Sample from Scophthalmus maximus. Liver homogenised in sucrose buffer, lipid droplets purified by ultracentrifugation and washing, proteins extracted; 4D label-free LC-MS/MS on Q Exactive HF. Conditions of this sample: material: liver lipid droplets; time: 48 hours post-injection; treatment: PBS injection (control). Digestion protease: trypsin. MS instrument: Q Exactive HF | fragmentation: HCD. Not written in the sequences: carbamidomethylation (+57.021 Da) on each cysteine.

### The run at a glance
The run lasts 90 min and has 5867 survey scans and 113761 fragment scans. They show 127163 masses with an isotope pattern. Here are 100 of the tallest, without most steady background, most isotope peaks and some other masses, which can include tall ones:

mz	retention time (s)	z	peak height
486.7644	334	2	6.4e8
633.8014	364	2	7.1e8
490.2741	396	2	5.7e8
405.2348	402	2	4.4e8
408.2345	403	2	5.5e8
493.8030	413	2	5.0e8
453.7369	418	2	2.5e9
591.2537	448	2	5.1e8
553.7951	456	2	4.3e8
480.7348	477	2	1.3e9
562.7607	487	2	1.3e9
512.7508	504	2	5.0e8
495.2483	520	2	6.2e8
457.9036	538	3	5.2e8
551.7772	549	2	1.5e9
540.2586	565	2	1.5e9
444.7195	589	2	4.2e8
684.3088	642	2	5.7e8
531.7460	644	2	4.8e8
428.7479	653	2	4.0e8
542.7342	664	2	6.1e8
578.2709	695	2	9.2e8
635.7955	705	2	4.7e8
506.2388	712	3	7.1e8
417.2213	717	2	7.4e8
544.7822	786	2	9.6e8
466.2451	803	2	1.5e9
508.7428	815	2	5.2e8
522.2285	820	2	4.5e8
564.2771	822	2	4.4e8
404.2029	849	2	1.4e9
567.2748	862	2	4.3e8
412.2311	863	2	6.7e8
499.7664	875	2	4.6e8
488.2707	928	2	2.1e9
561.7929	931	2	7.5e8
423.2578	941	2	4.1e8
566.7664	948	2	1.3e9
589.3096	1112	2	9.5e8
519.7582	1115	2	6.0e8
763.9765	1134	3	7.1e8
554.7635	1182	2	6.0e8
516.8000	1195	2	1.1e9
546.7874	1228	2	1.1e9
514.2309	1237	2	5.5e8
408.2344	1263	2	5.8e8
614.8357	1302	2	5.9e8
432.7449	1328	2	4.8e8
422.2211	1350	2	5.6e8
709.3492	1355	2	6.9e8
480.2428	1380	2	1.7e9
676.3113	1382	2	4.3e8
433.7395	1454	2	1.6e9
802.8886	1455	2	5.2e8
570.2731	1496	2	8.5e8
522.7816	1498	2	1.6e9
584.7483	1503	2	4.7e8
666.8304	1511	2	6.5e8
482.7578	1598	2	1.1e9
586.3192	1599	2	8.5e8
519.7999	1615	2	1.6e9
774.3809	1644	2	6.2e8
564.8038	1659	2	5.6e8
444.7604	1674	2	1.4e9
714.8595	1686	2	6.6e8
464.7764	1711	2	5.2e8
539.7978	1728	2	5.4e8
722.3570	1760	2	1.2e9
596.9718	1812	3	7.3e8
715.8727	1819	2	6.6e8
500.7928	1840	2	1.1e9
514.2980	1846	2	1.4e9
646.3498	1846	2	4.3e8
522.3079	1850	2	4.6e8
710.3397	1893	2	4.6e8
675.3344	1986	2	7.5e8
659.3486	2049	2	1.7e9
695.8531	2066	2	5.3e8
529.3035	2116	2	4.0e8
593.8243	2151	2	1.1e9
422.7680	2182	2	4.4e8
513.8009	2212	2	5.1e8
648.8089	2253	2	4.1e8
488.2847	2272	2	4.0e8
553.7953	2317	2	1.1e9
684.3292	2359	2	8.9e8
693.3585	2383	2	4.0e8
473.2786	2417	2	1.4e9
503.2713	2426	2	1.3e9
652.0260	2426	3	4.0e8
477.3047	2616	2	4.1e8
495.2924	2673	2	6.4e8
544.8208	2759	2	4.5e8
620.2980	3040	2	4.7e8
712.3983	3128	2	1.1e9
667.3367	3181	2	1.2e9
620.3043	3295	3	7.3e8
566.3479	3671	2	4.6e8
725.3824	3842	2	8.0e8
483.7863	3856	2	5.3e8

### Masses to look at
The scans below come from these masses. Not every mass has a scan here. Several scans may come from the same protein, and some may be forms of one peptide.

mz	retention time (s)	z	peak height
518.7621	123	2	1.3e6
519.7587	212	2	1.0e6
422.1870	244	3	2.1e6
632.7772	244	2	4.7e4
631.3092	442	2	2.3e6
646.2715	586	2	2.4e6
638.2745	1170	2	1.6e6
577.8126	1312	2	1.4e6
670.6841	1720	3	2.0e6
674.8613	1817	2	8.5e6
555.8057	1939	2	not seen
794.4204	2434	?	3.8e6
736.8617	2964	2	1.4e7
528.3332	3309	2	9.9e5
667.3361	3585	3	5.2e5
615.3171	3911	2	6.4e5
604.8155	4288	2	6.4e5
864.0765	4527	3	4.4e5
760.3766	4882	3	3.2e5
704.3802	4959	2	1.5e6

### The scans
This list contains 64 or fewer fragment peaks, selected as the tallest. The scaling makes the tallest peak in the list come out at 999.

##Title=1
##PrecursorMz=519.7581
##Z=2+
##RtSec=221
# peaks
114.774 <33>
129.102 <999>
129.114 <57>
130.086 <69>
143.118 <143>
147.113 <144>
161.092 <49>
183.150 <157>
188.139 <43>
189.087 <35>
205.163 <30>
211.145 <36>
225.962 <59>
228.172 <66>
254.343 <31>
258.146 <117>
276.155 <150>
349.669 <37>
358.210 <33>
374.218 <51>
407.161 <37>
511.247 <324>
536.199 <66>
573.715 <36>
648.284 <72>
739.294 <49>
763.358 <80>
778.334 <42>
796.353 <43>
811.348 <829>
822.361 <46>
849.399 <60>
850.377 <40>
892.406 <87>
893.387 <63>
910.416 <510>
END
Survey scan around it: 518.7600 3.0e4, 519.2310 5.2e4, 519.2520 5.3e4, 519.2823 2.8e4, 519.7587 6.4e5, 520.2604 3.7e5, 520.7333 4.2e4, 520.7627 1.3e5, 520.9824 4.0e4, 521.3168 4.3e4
Plausible peptides:
1) KVYNEEEK: confident, 99%
Annotation: 129.10 y1-H2O, 811.35 y6, 910.42 y7, 511.25 parent-NH3^2, 276.16 y2, 147.11 y1, 258.15 y2-H2O, 892.41 b7, 763.36 b6, 648.28 y5, 130.09 y1-NH3, 228.17 b2, 536.20 internal-YNEE, 893.39 y7-NH3, 211.15 b2-NH3

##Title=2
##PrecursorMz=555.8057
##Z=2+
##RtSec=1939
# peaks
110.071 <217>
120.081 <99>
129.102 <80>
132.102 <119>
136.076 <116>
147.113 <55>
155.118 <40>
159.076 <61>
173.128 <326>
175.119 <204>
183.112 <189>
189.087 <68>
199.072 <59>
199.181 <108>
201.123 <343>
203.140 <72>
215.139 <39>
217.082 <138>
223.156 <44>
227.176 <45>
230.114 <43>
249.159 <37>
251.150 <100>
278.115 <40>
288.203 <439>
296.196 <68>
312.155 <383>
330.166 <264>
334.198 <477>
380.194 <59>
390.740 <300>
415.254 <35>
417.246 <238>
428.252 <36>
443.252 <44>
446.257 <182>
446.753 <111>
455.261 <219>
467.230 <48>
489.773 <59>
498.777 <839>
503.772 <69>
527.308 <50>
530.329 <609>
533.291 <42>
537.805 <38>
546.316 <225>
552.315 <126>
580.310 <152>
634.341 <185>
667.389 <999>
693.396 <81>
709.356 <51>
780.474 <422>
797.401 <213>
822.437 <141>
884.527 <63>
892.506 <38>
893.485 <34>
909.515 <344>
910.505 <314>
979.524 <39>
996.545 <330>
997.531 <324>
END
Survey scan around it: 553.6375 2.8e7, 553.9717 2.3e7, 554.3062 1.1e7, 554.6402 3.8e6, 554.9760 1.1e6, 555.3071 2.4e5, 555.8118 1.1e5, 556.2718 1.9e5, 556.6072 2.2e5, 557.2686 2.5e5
Plausible peptides:
1) ISLYTGDITK: confident, 99%
Annotation: 201.12 b2, 173.13 a2, 997.53 y9, 910.51 y8, 797.40 y7, 183.11 b2-H2O, 634.34 y6, 136.08 immonium Y, 129.10 y1-H2O, 296.20 b3-H2O, 147.11 y1, 533.29 y5, 979.52 y9-H2O
Probably mixed in: LSELHLELR (2+, m/z 555.32): 175.12 y1, 288.20 y2, 330.17 b3, 417.25 y3, 443.25 b4, 530.33 y4, 580.31 b5, 667.39 y5, 693.40 b6, 780.47 y6, 822.44 b7, 909.52 y7, 996.55 y8

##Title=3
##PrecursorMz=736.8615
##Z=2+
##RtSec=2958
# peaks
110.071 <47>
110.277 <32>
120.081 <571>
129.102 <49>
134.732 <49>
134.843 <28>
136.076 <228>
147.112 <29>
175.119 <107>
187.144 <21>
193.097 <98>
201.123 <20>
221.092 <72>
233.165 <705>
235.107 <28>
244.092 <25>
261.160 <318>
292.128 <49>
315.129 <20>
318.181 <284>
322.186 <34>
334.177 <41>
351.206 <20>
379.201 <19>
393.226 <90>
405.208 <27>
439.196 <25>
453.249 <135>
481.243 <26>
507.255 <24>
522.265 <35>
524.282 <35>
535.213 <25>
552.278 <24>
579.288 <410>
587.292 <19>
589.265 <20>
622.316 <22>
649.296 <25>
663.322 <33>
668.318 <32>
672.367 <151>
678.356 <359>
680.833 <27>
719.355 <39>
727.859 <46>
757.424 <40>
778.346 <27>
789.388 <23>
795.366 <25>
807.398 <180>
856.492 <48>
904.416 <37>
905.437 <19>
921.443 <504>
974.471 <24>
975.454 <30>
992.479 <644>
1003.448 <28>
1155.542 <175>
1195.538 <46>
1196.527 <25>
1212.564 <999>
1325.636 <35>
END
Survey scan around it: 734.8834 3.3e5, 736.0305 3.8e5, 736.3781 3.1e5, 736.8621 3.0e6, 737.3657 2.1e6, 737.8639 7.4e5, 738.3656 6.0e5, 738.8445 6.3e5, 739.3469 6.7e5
Plausible peptides:
1) FLGYANEVGEAFR: confident, 99%
Annotation: 1212.56 y11, 233.17 a2, 992.48 y9, 120.08 immonium F, 921.44 y8, 579.29 y5, 678.36 y6, 261.16 b2, 318.18 b3, 136.08 immonium Y, 807.40 y7, 1155.54 y10, 453.25 a4, 175.12 y1, 193.10 internal-GY-CO, 393.23 y3, 221.09 internal-GY, 292.13 internal-GYA, 727.86 parent-H2O^2, 1195.54 y11-NH3, 334.18 internal-LGY, 904.42 y8-NH3, 524.28 a5, 522.27 y4, 1325.64 y12, 322.19 y2, 663.32 y12^2, 975.45 y9-NH3, 235.11 internal-YA, 778.35 b7-NH3, 481.24 b4, 795.37 b7, 244.09 internal-NE, 649.30 b6-NH3, 552.28 b5, 974.47 y9-H2O, 789.39 y7-H2O, 315.13 internal-ANE

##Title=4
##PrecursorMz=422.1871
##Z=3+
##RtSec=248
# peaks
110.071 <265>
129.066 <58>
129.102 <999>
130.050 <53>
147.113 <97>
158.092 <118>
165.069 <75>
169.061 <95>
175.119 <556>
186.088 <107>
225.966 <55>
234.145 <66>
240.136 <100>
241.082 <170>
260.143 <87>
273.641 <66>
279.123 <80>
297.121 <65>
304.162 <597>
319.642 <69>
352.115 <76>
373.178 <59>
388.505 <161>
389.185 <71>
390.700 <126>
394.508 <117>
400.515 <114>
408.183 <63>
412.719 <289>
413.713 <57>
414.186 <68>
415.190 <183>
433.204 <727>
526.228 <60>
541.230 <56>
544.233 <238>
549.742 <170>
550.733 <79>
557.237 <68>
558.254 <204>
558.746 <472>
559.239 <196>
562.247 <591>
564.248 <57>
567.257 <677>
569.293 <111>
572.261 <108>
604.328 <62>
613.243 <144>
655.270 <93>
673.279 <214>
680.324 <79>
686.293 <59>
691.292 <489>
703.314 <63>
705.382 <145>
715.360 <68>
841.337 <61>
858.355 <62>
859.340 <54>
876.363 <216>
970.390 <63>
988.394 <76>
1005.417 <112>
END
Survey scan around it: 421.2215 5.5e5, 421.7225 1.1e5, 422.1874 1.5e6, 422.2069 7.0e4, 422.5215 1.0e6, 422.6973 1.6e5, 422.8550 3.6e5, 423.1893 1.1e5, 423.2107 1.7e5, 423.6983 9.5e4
Plausible peptides:
1) MKEGQEEEER: confident, 99%
Annotation: 433.20 y3, 567.26 y9^2, 304.16 y2, 562.25 y4, 175.12 y1, 691.29 y5, 558.75 y9-NH3^2, 544.23 y4-H2O, 876.36 y7, 673.28 y5-H2O, 558.25 y9-H2O^2, 415.19 y3-H2O, 158.09 y1-NH3, 1005.42 y8, 186.09 internal-GQ, 260.14 b2, 279.12 b5-NH3^2, 988.39 y8-NH3, 389.19 b3, 557.24 b5-NH3, 703.31 b6, 858.36 y7-H2O, 859.34 y7-NH3

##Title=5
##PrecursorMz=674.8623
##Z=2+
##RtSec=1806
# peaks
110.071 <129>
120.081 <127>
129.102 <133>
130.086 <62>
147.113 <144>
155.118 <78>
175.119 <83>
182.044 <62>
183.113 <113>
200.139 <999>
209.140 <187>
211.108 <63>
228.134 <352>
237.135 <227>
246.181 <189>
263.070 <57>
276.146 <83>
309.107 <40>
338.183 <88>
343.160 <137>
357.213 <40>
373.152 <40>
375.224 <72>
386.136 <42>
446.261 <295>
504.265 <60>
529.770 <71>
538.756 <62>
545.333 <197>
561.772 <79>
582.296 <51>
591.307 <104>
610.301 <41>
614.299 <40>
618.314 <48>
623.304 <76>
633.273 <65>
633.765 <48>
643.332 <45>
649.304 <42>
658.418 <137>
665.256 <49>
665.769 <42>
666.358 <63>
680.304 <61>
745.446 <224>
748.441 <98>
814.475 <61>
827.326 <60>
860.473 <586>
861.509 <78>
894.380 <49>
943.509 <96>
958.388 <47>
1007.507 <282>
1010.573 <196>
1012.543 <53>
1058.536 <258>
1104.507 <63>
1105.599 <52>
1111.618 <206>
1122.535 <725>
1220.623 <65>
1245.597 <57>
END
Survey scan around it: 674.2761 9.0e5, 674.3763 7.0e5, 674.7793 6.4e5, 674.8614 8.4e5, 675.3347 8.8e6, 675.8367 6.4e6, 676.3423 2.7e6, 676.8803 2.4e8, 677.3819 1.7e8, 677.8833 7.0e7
Plausible peptides:
1) KDEDIYSPILR: fairly confident, 90%
Annotation: 748.44 y6, 175.12 y1, 861.51 y7, 1220.62 y10, 666.36 parent-NH3^2, 1105.60 y9
Probably mixed in: NLDM[+15.9949]DSIVAEVK (2+, m/z 675.33): 147.11 y1, 228.13 b2, 246.18 y2, 343.16 b3, 375.22 y3, 446.26 y4, 545.33 y5, 658.42 y6, 745.45 y7, 860.47 y8, 1007.51 y9, 1122.54 y10

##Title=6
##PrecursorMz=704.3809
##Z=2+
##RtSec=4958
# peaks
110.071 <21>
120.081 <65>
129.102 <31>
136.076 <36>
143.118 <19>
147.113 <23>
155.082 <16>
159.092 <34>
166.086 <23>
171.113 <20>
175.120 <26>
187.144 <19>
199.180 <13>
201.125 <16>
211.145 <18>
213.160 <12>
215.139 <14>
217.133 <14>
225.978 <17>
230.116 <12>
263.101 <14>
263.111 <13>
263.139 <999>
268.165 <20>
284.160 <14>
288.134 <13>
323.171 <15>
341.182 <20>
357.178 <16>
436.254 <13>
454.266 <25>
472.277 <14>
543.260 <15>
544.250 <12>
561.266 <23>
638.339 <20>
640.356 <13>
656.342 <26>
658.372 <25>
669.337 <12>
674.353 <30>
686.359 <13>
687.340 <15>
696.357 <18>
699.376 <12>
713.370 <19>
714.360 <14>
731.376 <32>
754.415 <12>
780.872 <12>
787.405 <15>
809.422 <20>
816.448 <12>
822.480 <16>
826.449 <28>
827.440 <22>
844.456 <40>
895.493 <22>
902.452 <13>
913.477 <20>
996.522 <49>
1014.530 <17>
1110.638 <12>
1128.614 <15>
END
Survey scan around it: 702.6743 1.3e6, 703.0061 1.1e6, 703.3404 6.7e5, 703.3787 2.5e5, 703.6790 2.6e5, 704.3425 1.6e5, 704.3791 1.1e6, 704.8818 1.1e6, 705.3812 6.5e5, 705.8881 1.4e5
Plausible peptides:
1) WTTTAIGLSTIPF: confident, 99%
Annotation: 263.14 y2, 120.08 immonium F, 844.46 b8, 159.09 immonium W, 731.38 b7, 674.35 b6, 826.45 b8-H2O, 656.34 b6-H2O, 166.09 y1, 561.27 b5, 171.11 internal-IG, 913.48 b9-H2O, 143.12 internal-IG-CO, 187.14 internal-TI-CO, 211.15 internal-IP, 1014.53 b10-H2O, 201.13 internal-LS, 543.26 b5-H2O, 215.14 internal-TI, 288.13 b2

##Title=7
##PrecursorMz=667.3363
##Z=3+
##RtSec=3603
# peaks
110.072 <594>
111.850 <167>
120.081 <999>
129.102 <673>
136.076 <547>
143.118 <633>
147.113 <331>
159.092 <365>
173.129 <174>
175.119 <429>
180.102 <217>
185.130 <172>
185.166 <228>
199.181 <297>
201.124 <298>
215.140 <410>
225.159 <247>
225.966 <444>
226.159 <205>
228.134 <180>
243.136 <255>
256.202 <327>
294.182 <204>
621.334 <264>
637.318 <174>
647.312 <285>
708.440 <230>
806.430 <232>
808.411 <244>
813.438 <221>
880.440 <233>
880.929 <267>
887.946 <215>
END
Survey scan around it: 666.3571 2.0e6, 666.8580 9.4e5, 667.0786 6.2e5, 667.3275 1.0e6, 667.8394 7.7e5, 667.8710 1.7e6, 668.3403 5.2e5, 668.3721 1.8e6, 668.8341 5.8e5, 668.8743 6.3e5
Plausible peptides: none found

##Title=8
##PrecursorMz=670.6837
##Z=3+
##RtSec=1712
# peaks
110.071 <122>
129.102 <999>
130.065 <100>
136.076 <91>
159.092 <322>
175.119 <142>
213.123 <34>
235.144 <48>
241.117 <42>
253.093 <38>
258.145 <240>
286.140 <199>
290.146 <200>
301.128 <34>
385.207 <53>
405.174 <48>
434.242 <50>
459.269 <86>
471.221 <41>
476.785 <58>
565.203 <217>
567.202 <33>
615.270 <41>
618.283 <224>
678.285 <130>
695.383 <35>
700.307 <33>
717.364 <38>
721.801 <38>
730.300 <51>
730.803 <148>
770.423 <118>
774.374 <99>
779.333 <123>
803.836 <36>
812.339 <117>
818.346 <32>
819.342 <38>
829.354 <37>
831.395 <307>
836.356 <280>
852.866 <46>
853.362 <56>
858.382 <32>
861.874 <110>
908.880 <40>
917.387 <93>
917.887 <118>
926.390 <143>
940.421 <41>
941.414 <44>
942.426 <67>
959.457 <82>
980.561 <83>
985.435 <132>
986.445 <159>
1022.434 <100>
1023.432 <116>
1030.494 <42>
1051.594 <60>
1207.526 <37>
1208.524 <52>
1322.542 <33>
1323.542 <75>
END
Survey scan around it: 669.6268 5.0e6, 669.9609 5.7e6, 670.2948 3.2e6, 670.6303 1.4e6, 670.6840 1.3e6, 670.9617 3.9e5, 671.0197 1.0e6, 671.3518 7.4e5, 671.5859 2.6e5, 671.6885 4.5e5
Plausible peptides:
1) YVIHTVGPIAQGGVGEEQR: confident, 99%
Annotation: 831.40 y8, 258.15 internal-TVG, 618.28 y5, 286.14 internal-VGE, 175.12 y1, 110.07 immonium H, 770.42 b7, 774.37 y7, 136.08 immonium Y, 980.56 b9, 959.46 y9, 942.43 y9-NH3, 1051.59 b10, 434.24 b8^2, 235.14 a2, 1030.49 y10, 471.22 y9-H2O^2, 717.36 y6, 695.38 b6-H2O

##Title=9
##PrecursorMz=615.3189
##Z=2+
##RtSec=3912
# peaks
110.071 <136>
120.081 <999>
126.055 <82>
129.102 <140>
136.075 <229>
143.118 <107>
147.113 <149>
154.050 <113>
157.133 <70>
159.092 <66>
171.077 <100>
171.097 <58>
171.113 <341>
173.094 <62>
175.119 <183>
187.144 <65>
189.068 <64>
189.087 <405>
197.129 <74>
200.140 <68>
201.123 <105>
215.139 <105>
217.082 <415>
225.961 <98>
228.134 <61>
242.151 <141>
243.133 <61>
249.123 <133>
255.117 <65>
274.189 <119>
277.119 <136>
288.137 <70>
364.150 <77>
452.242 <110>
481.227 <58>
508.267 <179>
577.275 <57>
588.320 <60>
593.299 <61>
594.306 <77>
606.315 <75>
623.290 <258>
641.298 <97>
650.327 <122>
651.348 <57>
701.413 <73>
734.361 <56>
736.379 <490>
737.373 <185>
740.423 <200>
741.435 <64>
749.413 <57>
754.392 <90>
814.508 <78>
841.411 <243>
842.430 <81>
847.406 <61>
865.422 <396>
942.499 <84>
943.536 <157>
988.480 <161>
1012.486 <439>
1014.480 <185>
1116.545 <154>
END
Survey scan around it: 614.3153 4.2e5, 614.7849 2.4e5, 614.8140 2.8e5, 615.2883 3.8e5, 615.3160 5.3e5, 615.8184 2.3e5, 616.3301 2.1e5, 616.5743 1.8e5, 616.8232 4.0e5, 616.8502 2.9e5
Plausible peptides:
1) LGDNELQERR: tentative, 45%
2) something unlisted: tentative, 55%
Annotation: 171.11 b2, 175.12 y1, 1116.55 y9, 143.12 a2, 606.32 parent-H2O^2, 701.41 y5, 588.32 y4
Probably mixed in: SEFELDFWR (2+, m/z 614.79): 217.08 b2, 364.15 b3, 508.27 y3, 623.29 y4, 736.38 y5, 865.42 y6, 1012.49 y7

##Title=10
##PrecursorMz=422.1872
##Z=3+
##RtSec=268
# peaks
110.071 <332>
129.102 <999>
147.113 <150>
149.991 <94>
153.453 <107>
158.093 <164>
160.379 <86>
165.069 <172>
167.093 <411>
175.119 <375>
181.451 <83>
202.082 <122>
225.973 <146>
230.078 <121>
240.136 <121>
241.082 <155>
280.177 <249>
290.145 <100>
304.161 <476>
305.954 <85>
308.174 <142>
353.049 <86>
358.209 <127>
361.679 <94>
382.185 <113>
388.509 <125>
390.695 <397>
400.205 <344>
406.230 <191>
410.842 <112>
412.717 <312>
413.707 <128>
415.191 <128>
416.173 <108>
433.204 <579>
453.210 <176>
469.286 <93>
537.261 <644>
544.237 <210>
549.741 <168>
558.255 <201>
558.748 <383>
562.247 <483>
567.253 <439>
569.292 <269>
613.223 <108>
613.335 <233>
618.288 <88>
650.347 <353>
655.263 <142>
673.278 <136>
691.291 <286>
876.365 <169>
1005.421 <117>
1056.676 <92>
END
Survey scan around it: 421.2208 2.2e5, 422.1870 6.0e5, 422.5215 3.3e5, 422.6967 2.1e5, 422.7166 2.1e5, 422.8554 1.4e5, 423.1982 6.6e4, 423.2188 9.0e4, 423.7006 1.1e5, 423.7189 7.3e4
Same precursor as scan 4 and at about the same time. The peaks in common include scan 4's y1, y2, y3, y4, y5, y7, y8 and y9^2.
Plausible peptides:
1) MKEGQEEEER: confident, 99%
Annotation: 433.20 y3, 562.25 y4, 304.16 y2, 567.25 y9^2, 558.75 y9-NH3^2, 175.12 y1, 691.29 y5, 544.24 y4-H2O, 558.26 y9-H2O^2, 876.37 y7, 158.09 y1-NH3, 673.28 y5-H2O, 415.19 y3-H2O, 1005.42 y8, 416.17 y3-NH3

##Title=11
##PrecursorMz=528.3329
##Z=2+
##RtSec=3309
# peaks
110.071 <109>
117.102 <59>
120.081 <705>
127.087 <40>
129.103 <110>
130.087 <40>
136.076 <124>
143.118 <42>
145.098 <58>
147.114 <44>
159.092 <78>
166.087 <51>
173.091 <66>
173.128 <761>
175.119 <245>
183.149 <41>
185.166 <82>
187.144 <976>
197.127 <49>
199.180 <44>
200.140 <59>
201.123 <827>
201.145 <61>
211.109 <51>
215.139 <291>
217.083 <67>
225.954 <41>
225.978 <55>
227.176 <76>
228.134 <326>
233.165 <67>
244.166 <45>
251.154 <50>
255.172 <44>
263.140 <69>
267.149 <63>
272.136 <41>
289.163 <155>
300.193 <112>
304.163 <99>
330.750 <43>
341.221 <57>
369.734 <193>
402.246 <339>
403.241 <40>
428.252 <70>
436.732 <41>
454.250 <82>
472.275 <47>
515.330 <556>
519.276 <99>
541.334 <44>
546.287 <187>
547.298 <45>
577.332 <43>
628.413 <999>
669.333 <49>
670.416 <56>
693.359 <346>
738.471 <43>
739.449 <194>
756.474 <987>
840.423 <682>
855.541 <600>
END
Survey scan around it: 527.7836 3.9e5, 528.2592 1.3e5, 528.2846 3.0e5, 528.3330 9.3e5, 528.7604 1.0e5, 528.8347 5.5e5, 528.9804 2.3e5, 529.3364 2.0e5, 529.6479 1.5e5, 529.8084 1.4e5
Plausible peptides:
1) SLVQLIINR: confident, 99%
Annotation: 628.41 y5, 756.47 y6, 201.12 b2, 173.13 a2, 855.54 y7, 515.33 y4, 402.25 y3, 228.13 internal-VQ, 175.12 y1, 739.45 y6-NH3, 289.16 y2, 300.19 b3, 227.18 internal-LI, 428.25 b4, 200.14 internal-VQ-CO, 341.22 internal-LVQ, 199.18 internal-LI-CO, 541.33 b5, 272.14 y2-NH3

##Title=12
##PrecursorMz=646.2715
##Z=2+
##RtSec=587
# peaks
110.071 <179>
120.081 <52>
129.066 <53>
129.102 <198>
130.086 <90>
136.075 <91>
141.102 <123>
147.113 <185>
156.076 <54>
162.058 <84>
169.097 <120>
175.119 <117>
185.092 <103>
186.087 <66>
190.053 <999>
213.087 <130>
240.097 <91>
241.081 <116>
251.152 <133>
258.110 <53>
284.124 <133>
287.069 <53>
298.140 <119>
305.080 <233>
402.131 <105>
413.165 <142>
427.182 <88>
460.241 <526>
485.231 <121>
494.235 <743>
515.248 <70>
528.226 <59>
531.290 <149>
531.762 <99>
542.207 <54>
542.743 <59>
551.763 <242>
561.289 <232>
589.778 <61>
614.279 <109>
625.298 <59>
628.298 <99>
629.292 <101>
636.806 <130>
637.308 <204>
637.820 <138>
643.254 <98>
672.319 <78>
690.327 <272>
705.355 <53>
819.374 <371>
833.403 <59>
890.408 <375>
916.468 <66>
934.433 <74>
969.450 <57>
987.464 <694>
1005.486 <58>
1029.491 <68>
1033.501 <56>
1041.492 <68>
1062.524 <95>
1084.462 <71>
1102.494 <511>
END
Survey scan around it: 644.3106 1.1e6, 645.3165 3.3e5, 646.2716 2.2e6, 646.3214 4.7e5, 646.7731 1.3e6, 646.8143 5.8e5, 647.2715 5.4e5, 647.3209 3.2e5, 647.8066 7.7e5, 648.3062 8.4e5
Plausible peptides:
1) [+42.0106]-M[+15.9949]DPAEETPSEK: confident, 99%
Annotation: 190.05 b1, 494.24 y9^2, 987.46 y9, 460.24 y4, 1102.49 y10, 890.41 y8, 819.37 y7, 690.33 y6, 305.08 b2, 561.29 y5, 129.10 y1-H2O, 147.11 y1, 413.17 internal-DPAE, 284.12 internal-DPA, 213.09 internal-DP, 141.10 internal-PA-CO, 485.23 y9-H2O^2, 169.10 internal-PA, 298.14 internal-PAE, 241.08 b2-CH4SO, 402.13 b3, 185.09 internal-PS, 130.09 y1-NH3, 427.18 internal-PAEE, 162.06 a1, 672.32 y6-H2O, 528.23 internal-PAEET, 542.74 y10-H2O^2, 969.45 y9-H2O, 287.07 b2-H2O

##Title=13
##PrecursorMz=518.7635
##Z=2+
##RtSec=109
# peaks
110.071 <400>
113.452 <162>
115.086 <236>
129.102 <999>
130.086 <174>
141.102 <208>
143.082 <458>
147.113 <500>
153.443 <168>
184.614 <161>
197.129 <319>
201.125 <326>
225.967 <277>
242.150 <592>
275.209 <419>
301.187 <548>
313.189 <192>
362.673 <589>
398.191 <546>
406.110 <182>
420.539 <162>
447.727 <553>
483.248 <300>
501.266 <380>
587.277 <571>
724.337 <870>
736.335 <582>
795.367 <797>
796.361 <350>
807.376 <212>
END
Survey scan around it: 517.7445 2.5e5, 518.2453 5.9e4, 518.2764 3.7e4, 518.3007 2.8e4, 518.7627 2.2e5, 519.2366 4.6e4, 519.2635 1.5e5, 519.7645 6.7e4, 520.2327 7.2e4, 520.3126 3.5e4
Plausible peptides:
1) AAVAHGDNPGK: confident, 99%
Annotation: 129.10 y1-H2O, 724.34 y7, 795.37 y8, 242.15 b3, 362.67 y7^2, 736.34 b8, 587.28 y6, 447.73 y9^2, 301.19 y3, 398.19 y8^2, 147.11 y1, 143.08 b2, 110.07 immonium H, 483.25 y10^2, 115.09 a2, 313.19 b4, 130.09 y1-NH3

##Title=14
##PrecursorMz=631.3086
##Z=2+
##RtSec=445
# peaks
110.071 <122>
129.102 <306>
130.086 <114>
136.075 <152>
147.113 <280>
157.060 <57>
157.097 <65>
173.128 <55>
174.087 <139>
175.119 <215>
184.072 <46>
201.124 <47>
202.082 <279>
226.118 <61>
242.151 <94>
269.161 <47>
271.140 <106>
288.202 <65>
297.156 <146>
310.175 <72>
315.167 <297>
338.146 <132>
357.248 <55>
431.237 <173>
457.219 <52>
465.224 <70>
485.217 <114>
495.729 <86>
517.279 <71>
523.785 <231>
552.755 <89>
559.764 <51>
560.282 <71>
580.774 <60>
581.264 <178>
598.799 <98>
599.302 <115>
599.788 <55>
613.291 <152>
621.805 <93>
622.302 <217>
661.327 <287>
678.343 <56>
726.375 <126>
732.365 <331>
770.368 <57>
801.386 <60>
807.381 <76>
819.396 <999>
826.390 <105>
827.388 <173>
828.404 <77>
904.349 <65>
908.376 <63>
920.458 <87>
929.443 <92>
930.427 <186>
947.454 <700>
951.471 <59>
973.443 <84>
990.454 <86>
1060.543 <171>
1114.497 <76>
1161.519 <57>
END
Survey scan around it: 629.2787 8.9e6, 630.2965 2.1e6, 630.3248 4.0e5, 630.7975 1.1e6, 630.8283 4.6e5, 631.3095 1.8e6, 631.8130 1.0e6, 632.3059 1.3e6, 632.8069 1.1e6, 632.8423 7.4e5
Plausible peptides:
1) NSLQSATENAAR: confident, 99%
Annotation: 819.40 y8, 947.45 y9, 732.37 y7, 315.17 b3, 661.33 y6, 202.08 b2, 622.30 parent-H2O^2, 175.12 y1, 930.43 y9-NH3, 431.24 y4, 1060.54 y10, 297.16 b3-H2O, 174.09 a2, 242.15 internal-LQ, 929.44 y9-H2O, 560.28 y5, 465.22 y9-H2O^2, 801.39 y8-H2O, 173.13 internal-SL-CO, 201.12 internal-SL, 184.07 b2-H2O

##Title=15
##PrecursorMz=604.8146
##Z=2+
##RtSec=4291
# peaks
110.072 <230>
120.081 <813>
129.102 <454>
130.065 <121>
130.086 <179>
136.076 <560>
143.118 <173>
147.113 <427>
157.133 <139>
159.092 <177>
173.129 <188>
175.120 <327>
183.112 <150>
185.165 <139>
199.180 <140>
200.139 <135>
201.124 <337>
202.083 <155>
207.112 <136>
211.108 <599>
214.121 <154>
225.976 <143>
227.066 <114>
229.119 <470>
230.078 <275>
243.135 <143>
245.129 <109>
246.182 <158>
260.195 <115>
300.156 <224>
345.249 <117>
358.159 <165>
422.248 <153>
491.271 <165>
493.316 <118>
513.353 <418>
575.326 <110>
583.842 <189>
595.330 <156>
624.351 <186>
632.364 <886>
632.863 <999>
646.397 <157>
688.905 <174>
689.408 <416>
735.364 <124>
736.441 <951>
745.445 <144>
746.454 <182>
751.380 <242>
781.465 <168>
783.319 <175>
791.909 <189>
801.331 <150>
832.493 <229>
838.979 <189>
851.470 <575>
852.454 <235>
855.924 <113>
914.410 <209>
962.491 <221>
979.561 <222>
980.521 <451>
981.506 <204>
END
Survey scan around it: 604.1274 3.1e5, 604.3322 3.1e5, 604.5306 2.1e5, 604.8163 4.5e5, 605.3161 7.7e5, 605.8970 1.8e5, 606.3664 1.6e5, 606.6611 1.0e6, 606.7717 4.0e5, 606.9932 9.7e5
Plausible peptides:
1) [+42.0106]-SVEDPFFVVK: fairly confident, 90%
Annotation: 736.44 y6, 120.08 immonium F, 211.11 b2-H2O, 851.47 y7, 229.12 b2, 129.10 y1-H2O, 980.52 y8, 147.11 y1, 201.12 a2, 962.49 y8-H2O, 130.09 y1-NH3, 358.16 b3, 246.18 y2, 345.25 y3

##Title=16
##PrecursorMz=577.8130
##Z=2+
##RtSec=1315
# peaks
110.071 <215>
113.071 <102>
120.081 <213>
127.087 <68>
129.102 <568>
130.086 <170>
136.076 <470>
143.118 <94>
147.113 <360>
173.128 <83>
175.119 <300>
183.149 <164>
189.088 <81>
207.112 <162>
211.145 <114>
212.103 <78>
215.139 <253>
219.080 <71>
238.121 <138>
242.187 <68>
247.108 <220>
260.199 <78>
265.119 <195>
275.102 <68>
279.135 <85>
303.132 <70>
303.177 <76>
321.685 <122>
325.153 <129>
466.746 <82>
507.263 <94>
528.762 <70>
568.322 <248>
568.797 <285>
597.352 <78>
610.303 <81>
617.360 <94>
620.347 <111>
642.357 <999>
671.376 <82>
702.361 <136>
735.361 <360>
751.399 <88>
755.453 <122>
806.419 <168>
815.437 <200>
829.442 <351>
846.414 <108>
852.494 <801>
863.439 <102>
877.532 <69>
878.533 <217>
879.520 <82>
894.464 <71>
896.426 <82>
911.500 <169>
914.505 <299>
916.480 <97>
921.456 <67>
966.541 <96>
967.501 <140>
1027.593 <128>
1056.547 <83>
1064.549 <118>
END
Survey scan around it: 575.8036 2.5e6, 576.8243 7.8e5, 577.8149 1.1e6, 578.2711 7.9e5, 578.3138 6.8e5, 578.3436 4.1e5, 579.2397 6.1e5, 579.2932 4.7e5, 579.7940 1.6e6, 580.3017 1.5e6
Plausible peptides:
1) TSNPLPLEQR: confident, 99%
Annotation: 642.36 y5, 852.49 y7, 175.12 y1, 568.80 parent-H2O^2, 321.69 y5^2, 755.45 y6, 966.54 y8, 189.09 b2, 303.18 y2, 303.13 b3

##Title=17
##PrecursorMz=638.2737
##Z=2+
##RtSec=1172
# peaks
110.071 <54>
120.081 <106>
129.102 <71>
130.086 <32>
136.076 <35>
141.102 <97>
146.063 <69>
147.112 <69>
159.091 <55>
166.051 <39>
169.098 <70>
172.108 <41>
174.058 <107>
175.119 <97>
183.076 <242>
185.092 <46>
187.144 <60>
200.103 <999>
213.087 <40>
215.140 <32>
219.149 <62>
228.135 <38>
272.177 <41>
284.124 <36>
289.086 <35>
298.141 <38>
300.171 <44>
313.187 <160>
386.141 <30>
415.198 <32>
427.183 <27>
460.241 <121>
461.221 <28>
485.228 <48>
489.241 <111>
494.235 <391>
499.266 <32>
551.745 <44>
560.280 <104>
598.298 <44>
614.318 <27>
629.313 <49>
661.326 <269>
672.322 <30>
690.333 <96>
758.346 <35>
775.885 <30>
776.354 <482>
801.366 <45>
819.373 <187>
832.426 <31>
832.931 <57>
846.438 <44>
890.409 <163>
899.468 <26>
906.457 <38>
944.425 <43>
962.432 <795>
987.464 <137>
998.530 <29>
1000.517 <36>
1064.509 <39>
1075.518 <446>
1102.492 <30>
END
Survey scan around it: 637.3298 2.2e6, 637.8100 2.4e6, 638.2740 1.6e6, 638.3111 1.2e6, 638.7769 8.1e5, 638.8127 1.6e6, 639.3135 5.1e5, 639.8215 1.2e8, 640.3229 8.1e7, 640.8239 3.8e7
Relative to scan 12, the neutral mass is about 16.00 Da lighter. The peaks in common include scan 12's y1, y4, y6, y7, y8, y9, y9^2 and y10. Moved by the same mass: that scan's b1 to 174.06, b2 to 289.09, b3 to 386.14.
Plausible peptides:
1) [+42.0106]-MDPAEETPSEK: confident, 99%
Annotation: 494.24 y9^2, 819.37 y7, 890.41 y8, 987.46 y9, 460.24 y4, 174.06 b1, 690.33 y6, 129.10 y1-H2O, 147.11 y1, 146.06 a1, 485.23 y9-H2O^2, 801.37 y7-H2O, 551.75 y10^2, 298.14 internal-PAE, 284.12 internal-DPA, 289.09 b2, 130.09 y1-NH3, 386.14 b3, 672.32 y6-H2O, 1102.49 y10, 427.18 internal-PAEE

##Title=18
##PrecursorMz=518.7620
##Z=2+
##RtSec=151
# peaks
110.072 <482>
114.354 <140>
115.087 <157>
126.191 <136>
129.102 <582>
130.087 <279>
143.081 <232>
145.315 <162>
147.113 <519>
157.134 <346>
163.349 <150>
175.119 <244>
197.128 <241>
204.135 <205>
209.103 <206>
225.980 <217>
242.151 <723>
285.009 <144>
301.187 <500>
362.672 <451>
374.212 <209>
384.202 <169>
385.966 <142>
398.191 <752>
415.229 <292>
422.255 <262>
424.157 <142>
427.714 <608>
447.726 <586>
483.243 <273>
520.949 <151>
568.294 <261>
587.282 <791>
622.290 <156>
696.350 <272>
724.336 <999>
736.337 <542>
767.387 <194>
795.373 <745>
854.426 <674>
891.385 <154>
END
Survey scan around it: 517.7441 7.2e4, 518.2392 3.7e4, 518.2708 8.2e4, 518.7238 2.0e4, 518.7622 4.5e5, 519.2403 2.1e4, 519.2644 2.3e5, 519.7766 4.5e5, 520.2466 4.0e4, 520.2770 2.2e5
Same precursor as scan 13. Recurring here: that scan's y3, y6, y7, y7^2, y8, y8^2, y9^2 and y10^2.
Plausible peptides:
1) AAVAHGDNPGK: confident, 99%
Annotation: 724.34 y7, 587.28 y6, 398.19 y8^2, 795.37 y8, 242.15 b3, 447.73 y9^2, 129.10 y1-H2O, 736.34 b8, 147.11 y1, 301.19 y3, 110.07 immonium H, 362.67 y7^2, 415.23 y4, 130.09 y1-NH3, 483.24 y10^2, 143.08 b2, 209.10 internal-AH, 204.14 y2, 115.09 a2, 622.29 b7, 424.16 internal-HGDN

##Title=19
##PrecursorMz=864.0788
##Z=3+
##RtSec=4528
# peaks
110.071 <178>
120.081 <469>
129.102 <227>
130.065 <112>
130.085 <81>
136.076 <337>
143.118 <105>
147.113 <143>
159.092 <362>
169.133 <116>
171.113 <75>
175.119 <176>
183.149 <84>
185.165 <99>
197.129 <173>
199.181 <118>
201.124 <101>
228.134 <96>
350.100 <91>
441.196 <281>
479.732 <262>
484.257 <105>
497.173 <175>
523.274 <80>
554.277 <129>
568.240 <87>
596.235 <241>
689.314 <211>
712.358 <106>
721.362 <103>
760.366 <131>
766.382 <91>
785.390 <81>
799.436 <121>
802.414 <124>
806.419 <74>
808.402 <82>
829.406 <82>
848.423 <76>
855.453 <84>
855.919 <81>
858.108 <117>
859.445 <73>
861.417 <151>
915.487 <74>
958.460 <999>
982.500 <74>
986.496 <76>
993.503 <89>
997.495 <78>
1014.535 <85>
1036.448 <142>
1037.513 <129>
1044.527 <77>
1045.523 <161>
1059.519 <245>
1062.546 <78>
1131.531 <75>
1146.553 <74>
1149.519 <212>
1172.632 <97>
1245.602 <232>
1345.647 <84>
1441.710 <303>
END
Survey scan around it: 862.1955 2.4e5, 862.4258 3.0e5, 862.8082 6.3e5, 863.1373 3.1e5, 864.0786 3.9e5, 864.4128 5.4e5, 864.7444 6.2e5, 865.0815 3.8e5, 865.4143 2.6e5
Plausible peptides:
1) M[+15.9949]SDFVPLDDIPVWTPTAGGSEPSR: confident, 99%
Annotation: 958.46 y10, 120.08 immonium F, 159.09 immonium W, 1441.71 y14, 479.73 y10^2, 1059.52 y11, 596.24 b5, 1245.60 y12, 1149.52 b10, 689.31 y7, 175.12 y1, 497.17 b4, 197.13 internal-VP, 861.42 y9, 1036.45 b9, 760.37 y8, 169.13 internal-VP-CO, 712.36 y14-H2O^2, 484.26 internal-PVWT, 721.36 y14^2, 350.10 b3, 1345.65 b12, 1131.53 b10-H2O

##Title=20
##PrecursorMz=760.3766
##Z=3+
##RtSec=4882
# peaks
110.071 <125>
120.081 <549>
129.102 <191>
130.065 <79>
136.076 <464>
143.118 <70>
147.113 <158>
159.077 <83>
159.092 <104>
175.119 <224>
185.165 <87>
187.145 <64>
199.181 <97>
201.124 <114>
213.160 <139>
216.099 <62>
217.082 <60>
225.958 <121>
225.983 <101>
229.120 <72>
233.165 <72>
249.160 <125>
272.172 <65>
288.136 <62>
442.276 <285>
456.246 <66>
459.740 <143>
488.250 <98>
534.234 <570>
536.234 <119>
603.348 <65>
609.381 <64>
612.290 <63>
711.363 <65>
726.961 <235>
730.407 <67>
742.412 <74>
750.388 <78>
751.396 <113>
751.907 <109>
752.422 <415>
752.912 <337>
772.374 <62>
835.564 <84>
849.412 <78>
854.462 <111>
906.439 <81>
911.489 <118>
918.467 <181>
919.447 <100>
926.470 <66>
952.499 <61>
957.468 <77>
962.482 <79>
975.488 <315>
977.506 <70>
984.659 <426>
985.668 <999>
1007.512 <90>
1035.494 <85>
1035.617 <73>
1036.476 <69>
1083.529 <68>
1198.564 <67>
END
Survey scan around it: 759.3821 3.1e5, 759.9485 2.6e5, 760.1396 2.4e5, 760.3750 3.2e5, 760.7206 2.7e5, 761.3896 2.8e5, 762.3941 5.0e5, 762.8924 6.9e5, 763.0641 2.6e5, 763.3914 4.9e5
Plausible peptides:
1) GTFSDLDLIDNLGPAM[+15.9949]LLSDR: fairly confident, 90%
Annotation: 120.08 immonium F, 975.49 y9, 175.12 y1, 918.47 y8, 459.74 y8^2, 488.25 y9^2, 159.08 b2, 962.48 b9, 750.39 y6, 849.41 b8, 456.25 internal-LIDN, 603.35 y5, 288.14 b3-H2O

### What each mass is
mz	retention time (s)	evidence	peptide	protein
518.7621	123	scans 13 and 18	AAVAHGDNPGK	mtfp1
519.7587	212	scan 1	KVYNEEEK	mtfp1
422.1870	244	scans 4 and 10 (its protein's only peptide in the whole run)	MKEGQEEEER	calr (rests on one peptide)
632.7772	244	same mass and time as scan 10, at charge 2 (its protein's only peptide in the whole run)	MKEGQEEEER	calr (rests on one peptide)
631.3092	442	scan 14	NSLQSATENAAR	Putative O-acetyl-ADP-ribose deacetylase MACROD1 isoform 2 (A0A2U9C5U5)
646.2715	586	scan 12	[+42.0106]-M[+15.9949]DPAEETPSEK	mtfp1
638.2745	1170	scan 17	[+42.0106]-MDPAEETPSEK	mtfp1
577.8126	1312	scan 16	TSNPLPLEQR	XPO7
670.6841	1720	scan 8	YVIHTVGPIAQGGVGEEQR	Putative O-acetyl-ADP-ribose deacetylase MACROD1 isoform 2 (A0A2U9C5U5)
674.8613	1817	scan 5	KDEDIYSPILR	Nuclear pore complex protein Nup85 (A0A2U9CQF3)
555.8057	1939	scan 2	ISLYTGDITK	Putative O-acetyl-ADP-ribose deacetylase MACROD1 isoform 2 (A0A2U9C5U5)
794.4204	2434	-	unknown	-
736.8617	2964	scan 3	FLGYANEVGEAFR	mtfp1
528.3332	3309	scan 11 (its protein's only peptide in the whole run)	SLVQLIINR	Nucleolar 27S pre-rRNA processing Urb2/Npa2 C-terminal domain-containing protein (A0A6A4TMW5) (rests on one peptide)
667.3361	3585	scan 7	unknown	-
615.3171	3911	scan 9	LGDNELQERR (only a guess)	Syntaxin 10 (A0A8D3BHZ8), if the peptide is right
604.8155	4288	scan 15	[+42.0106]-SVEDPFFVVK	Syntaxin 10 (A0A8D3BHZ8)
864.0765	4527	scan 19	M[+15.9949]SDFVPLDDIPVWTPTAGGSEPSR	Putative O-acetyl-ADP-ribose deacetylase MACROD1 isoform 2 (A0A2U9C5U5)
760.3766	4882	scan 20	GTFSDLDLIDNLGPAM[+15.9949]LLSDR	Nuclear pore complex protein Nup85 (A0A2U9CQF3)
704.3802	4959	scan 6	WTTTAIGLSTIPF	mtfp1

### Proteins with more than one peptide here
- Scans 1, 3, 6, 12, 13, 17 and 18: 5 peptides of Mitochondrial fission process protein 1 (mtfp1, A0A2U9CHV0). These scans cover residues 1-11, 22-34, 64-74, 125-137 and 156-163 of its 165 residues.
- Scans 2, 8, 14 and 19: 4 peptides of Putative O-acetyl-ADP-ribose deacetylase MACROD1 isoform 2 (SMAX5B_009300, A0A2U9C5U5). These scans cover residues 35-58, 69-78, 137-155 and 164-175 of its 250 residues.
- Scans 5 and 20: 2 peptides of Nuclear pore complex protein Nup85 (SMAX5B_020988, A0A2U9CQF3). These scans cover residues 56-66 and 511-531 of its 652 residues.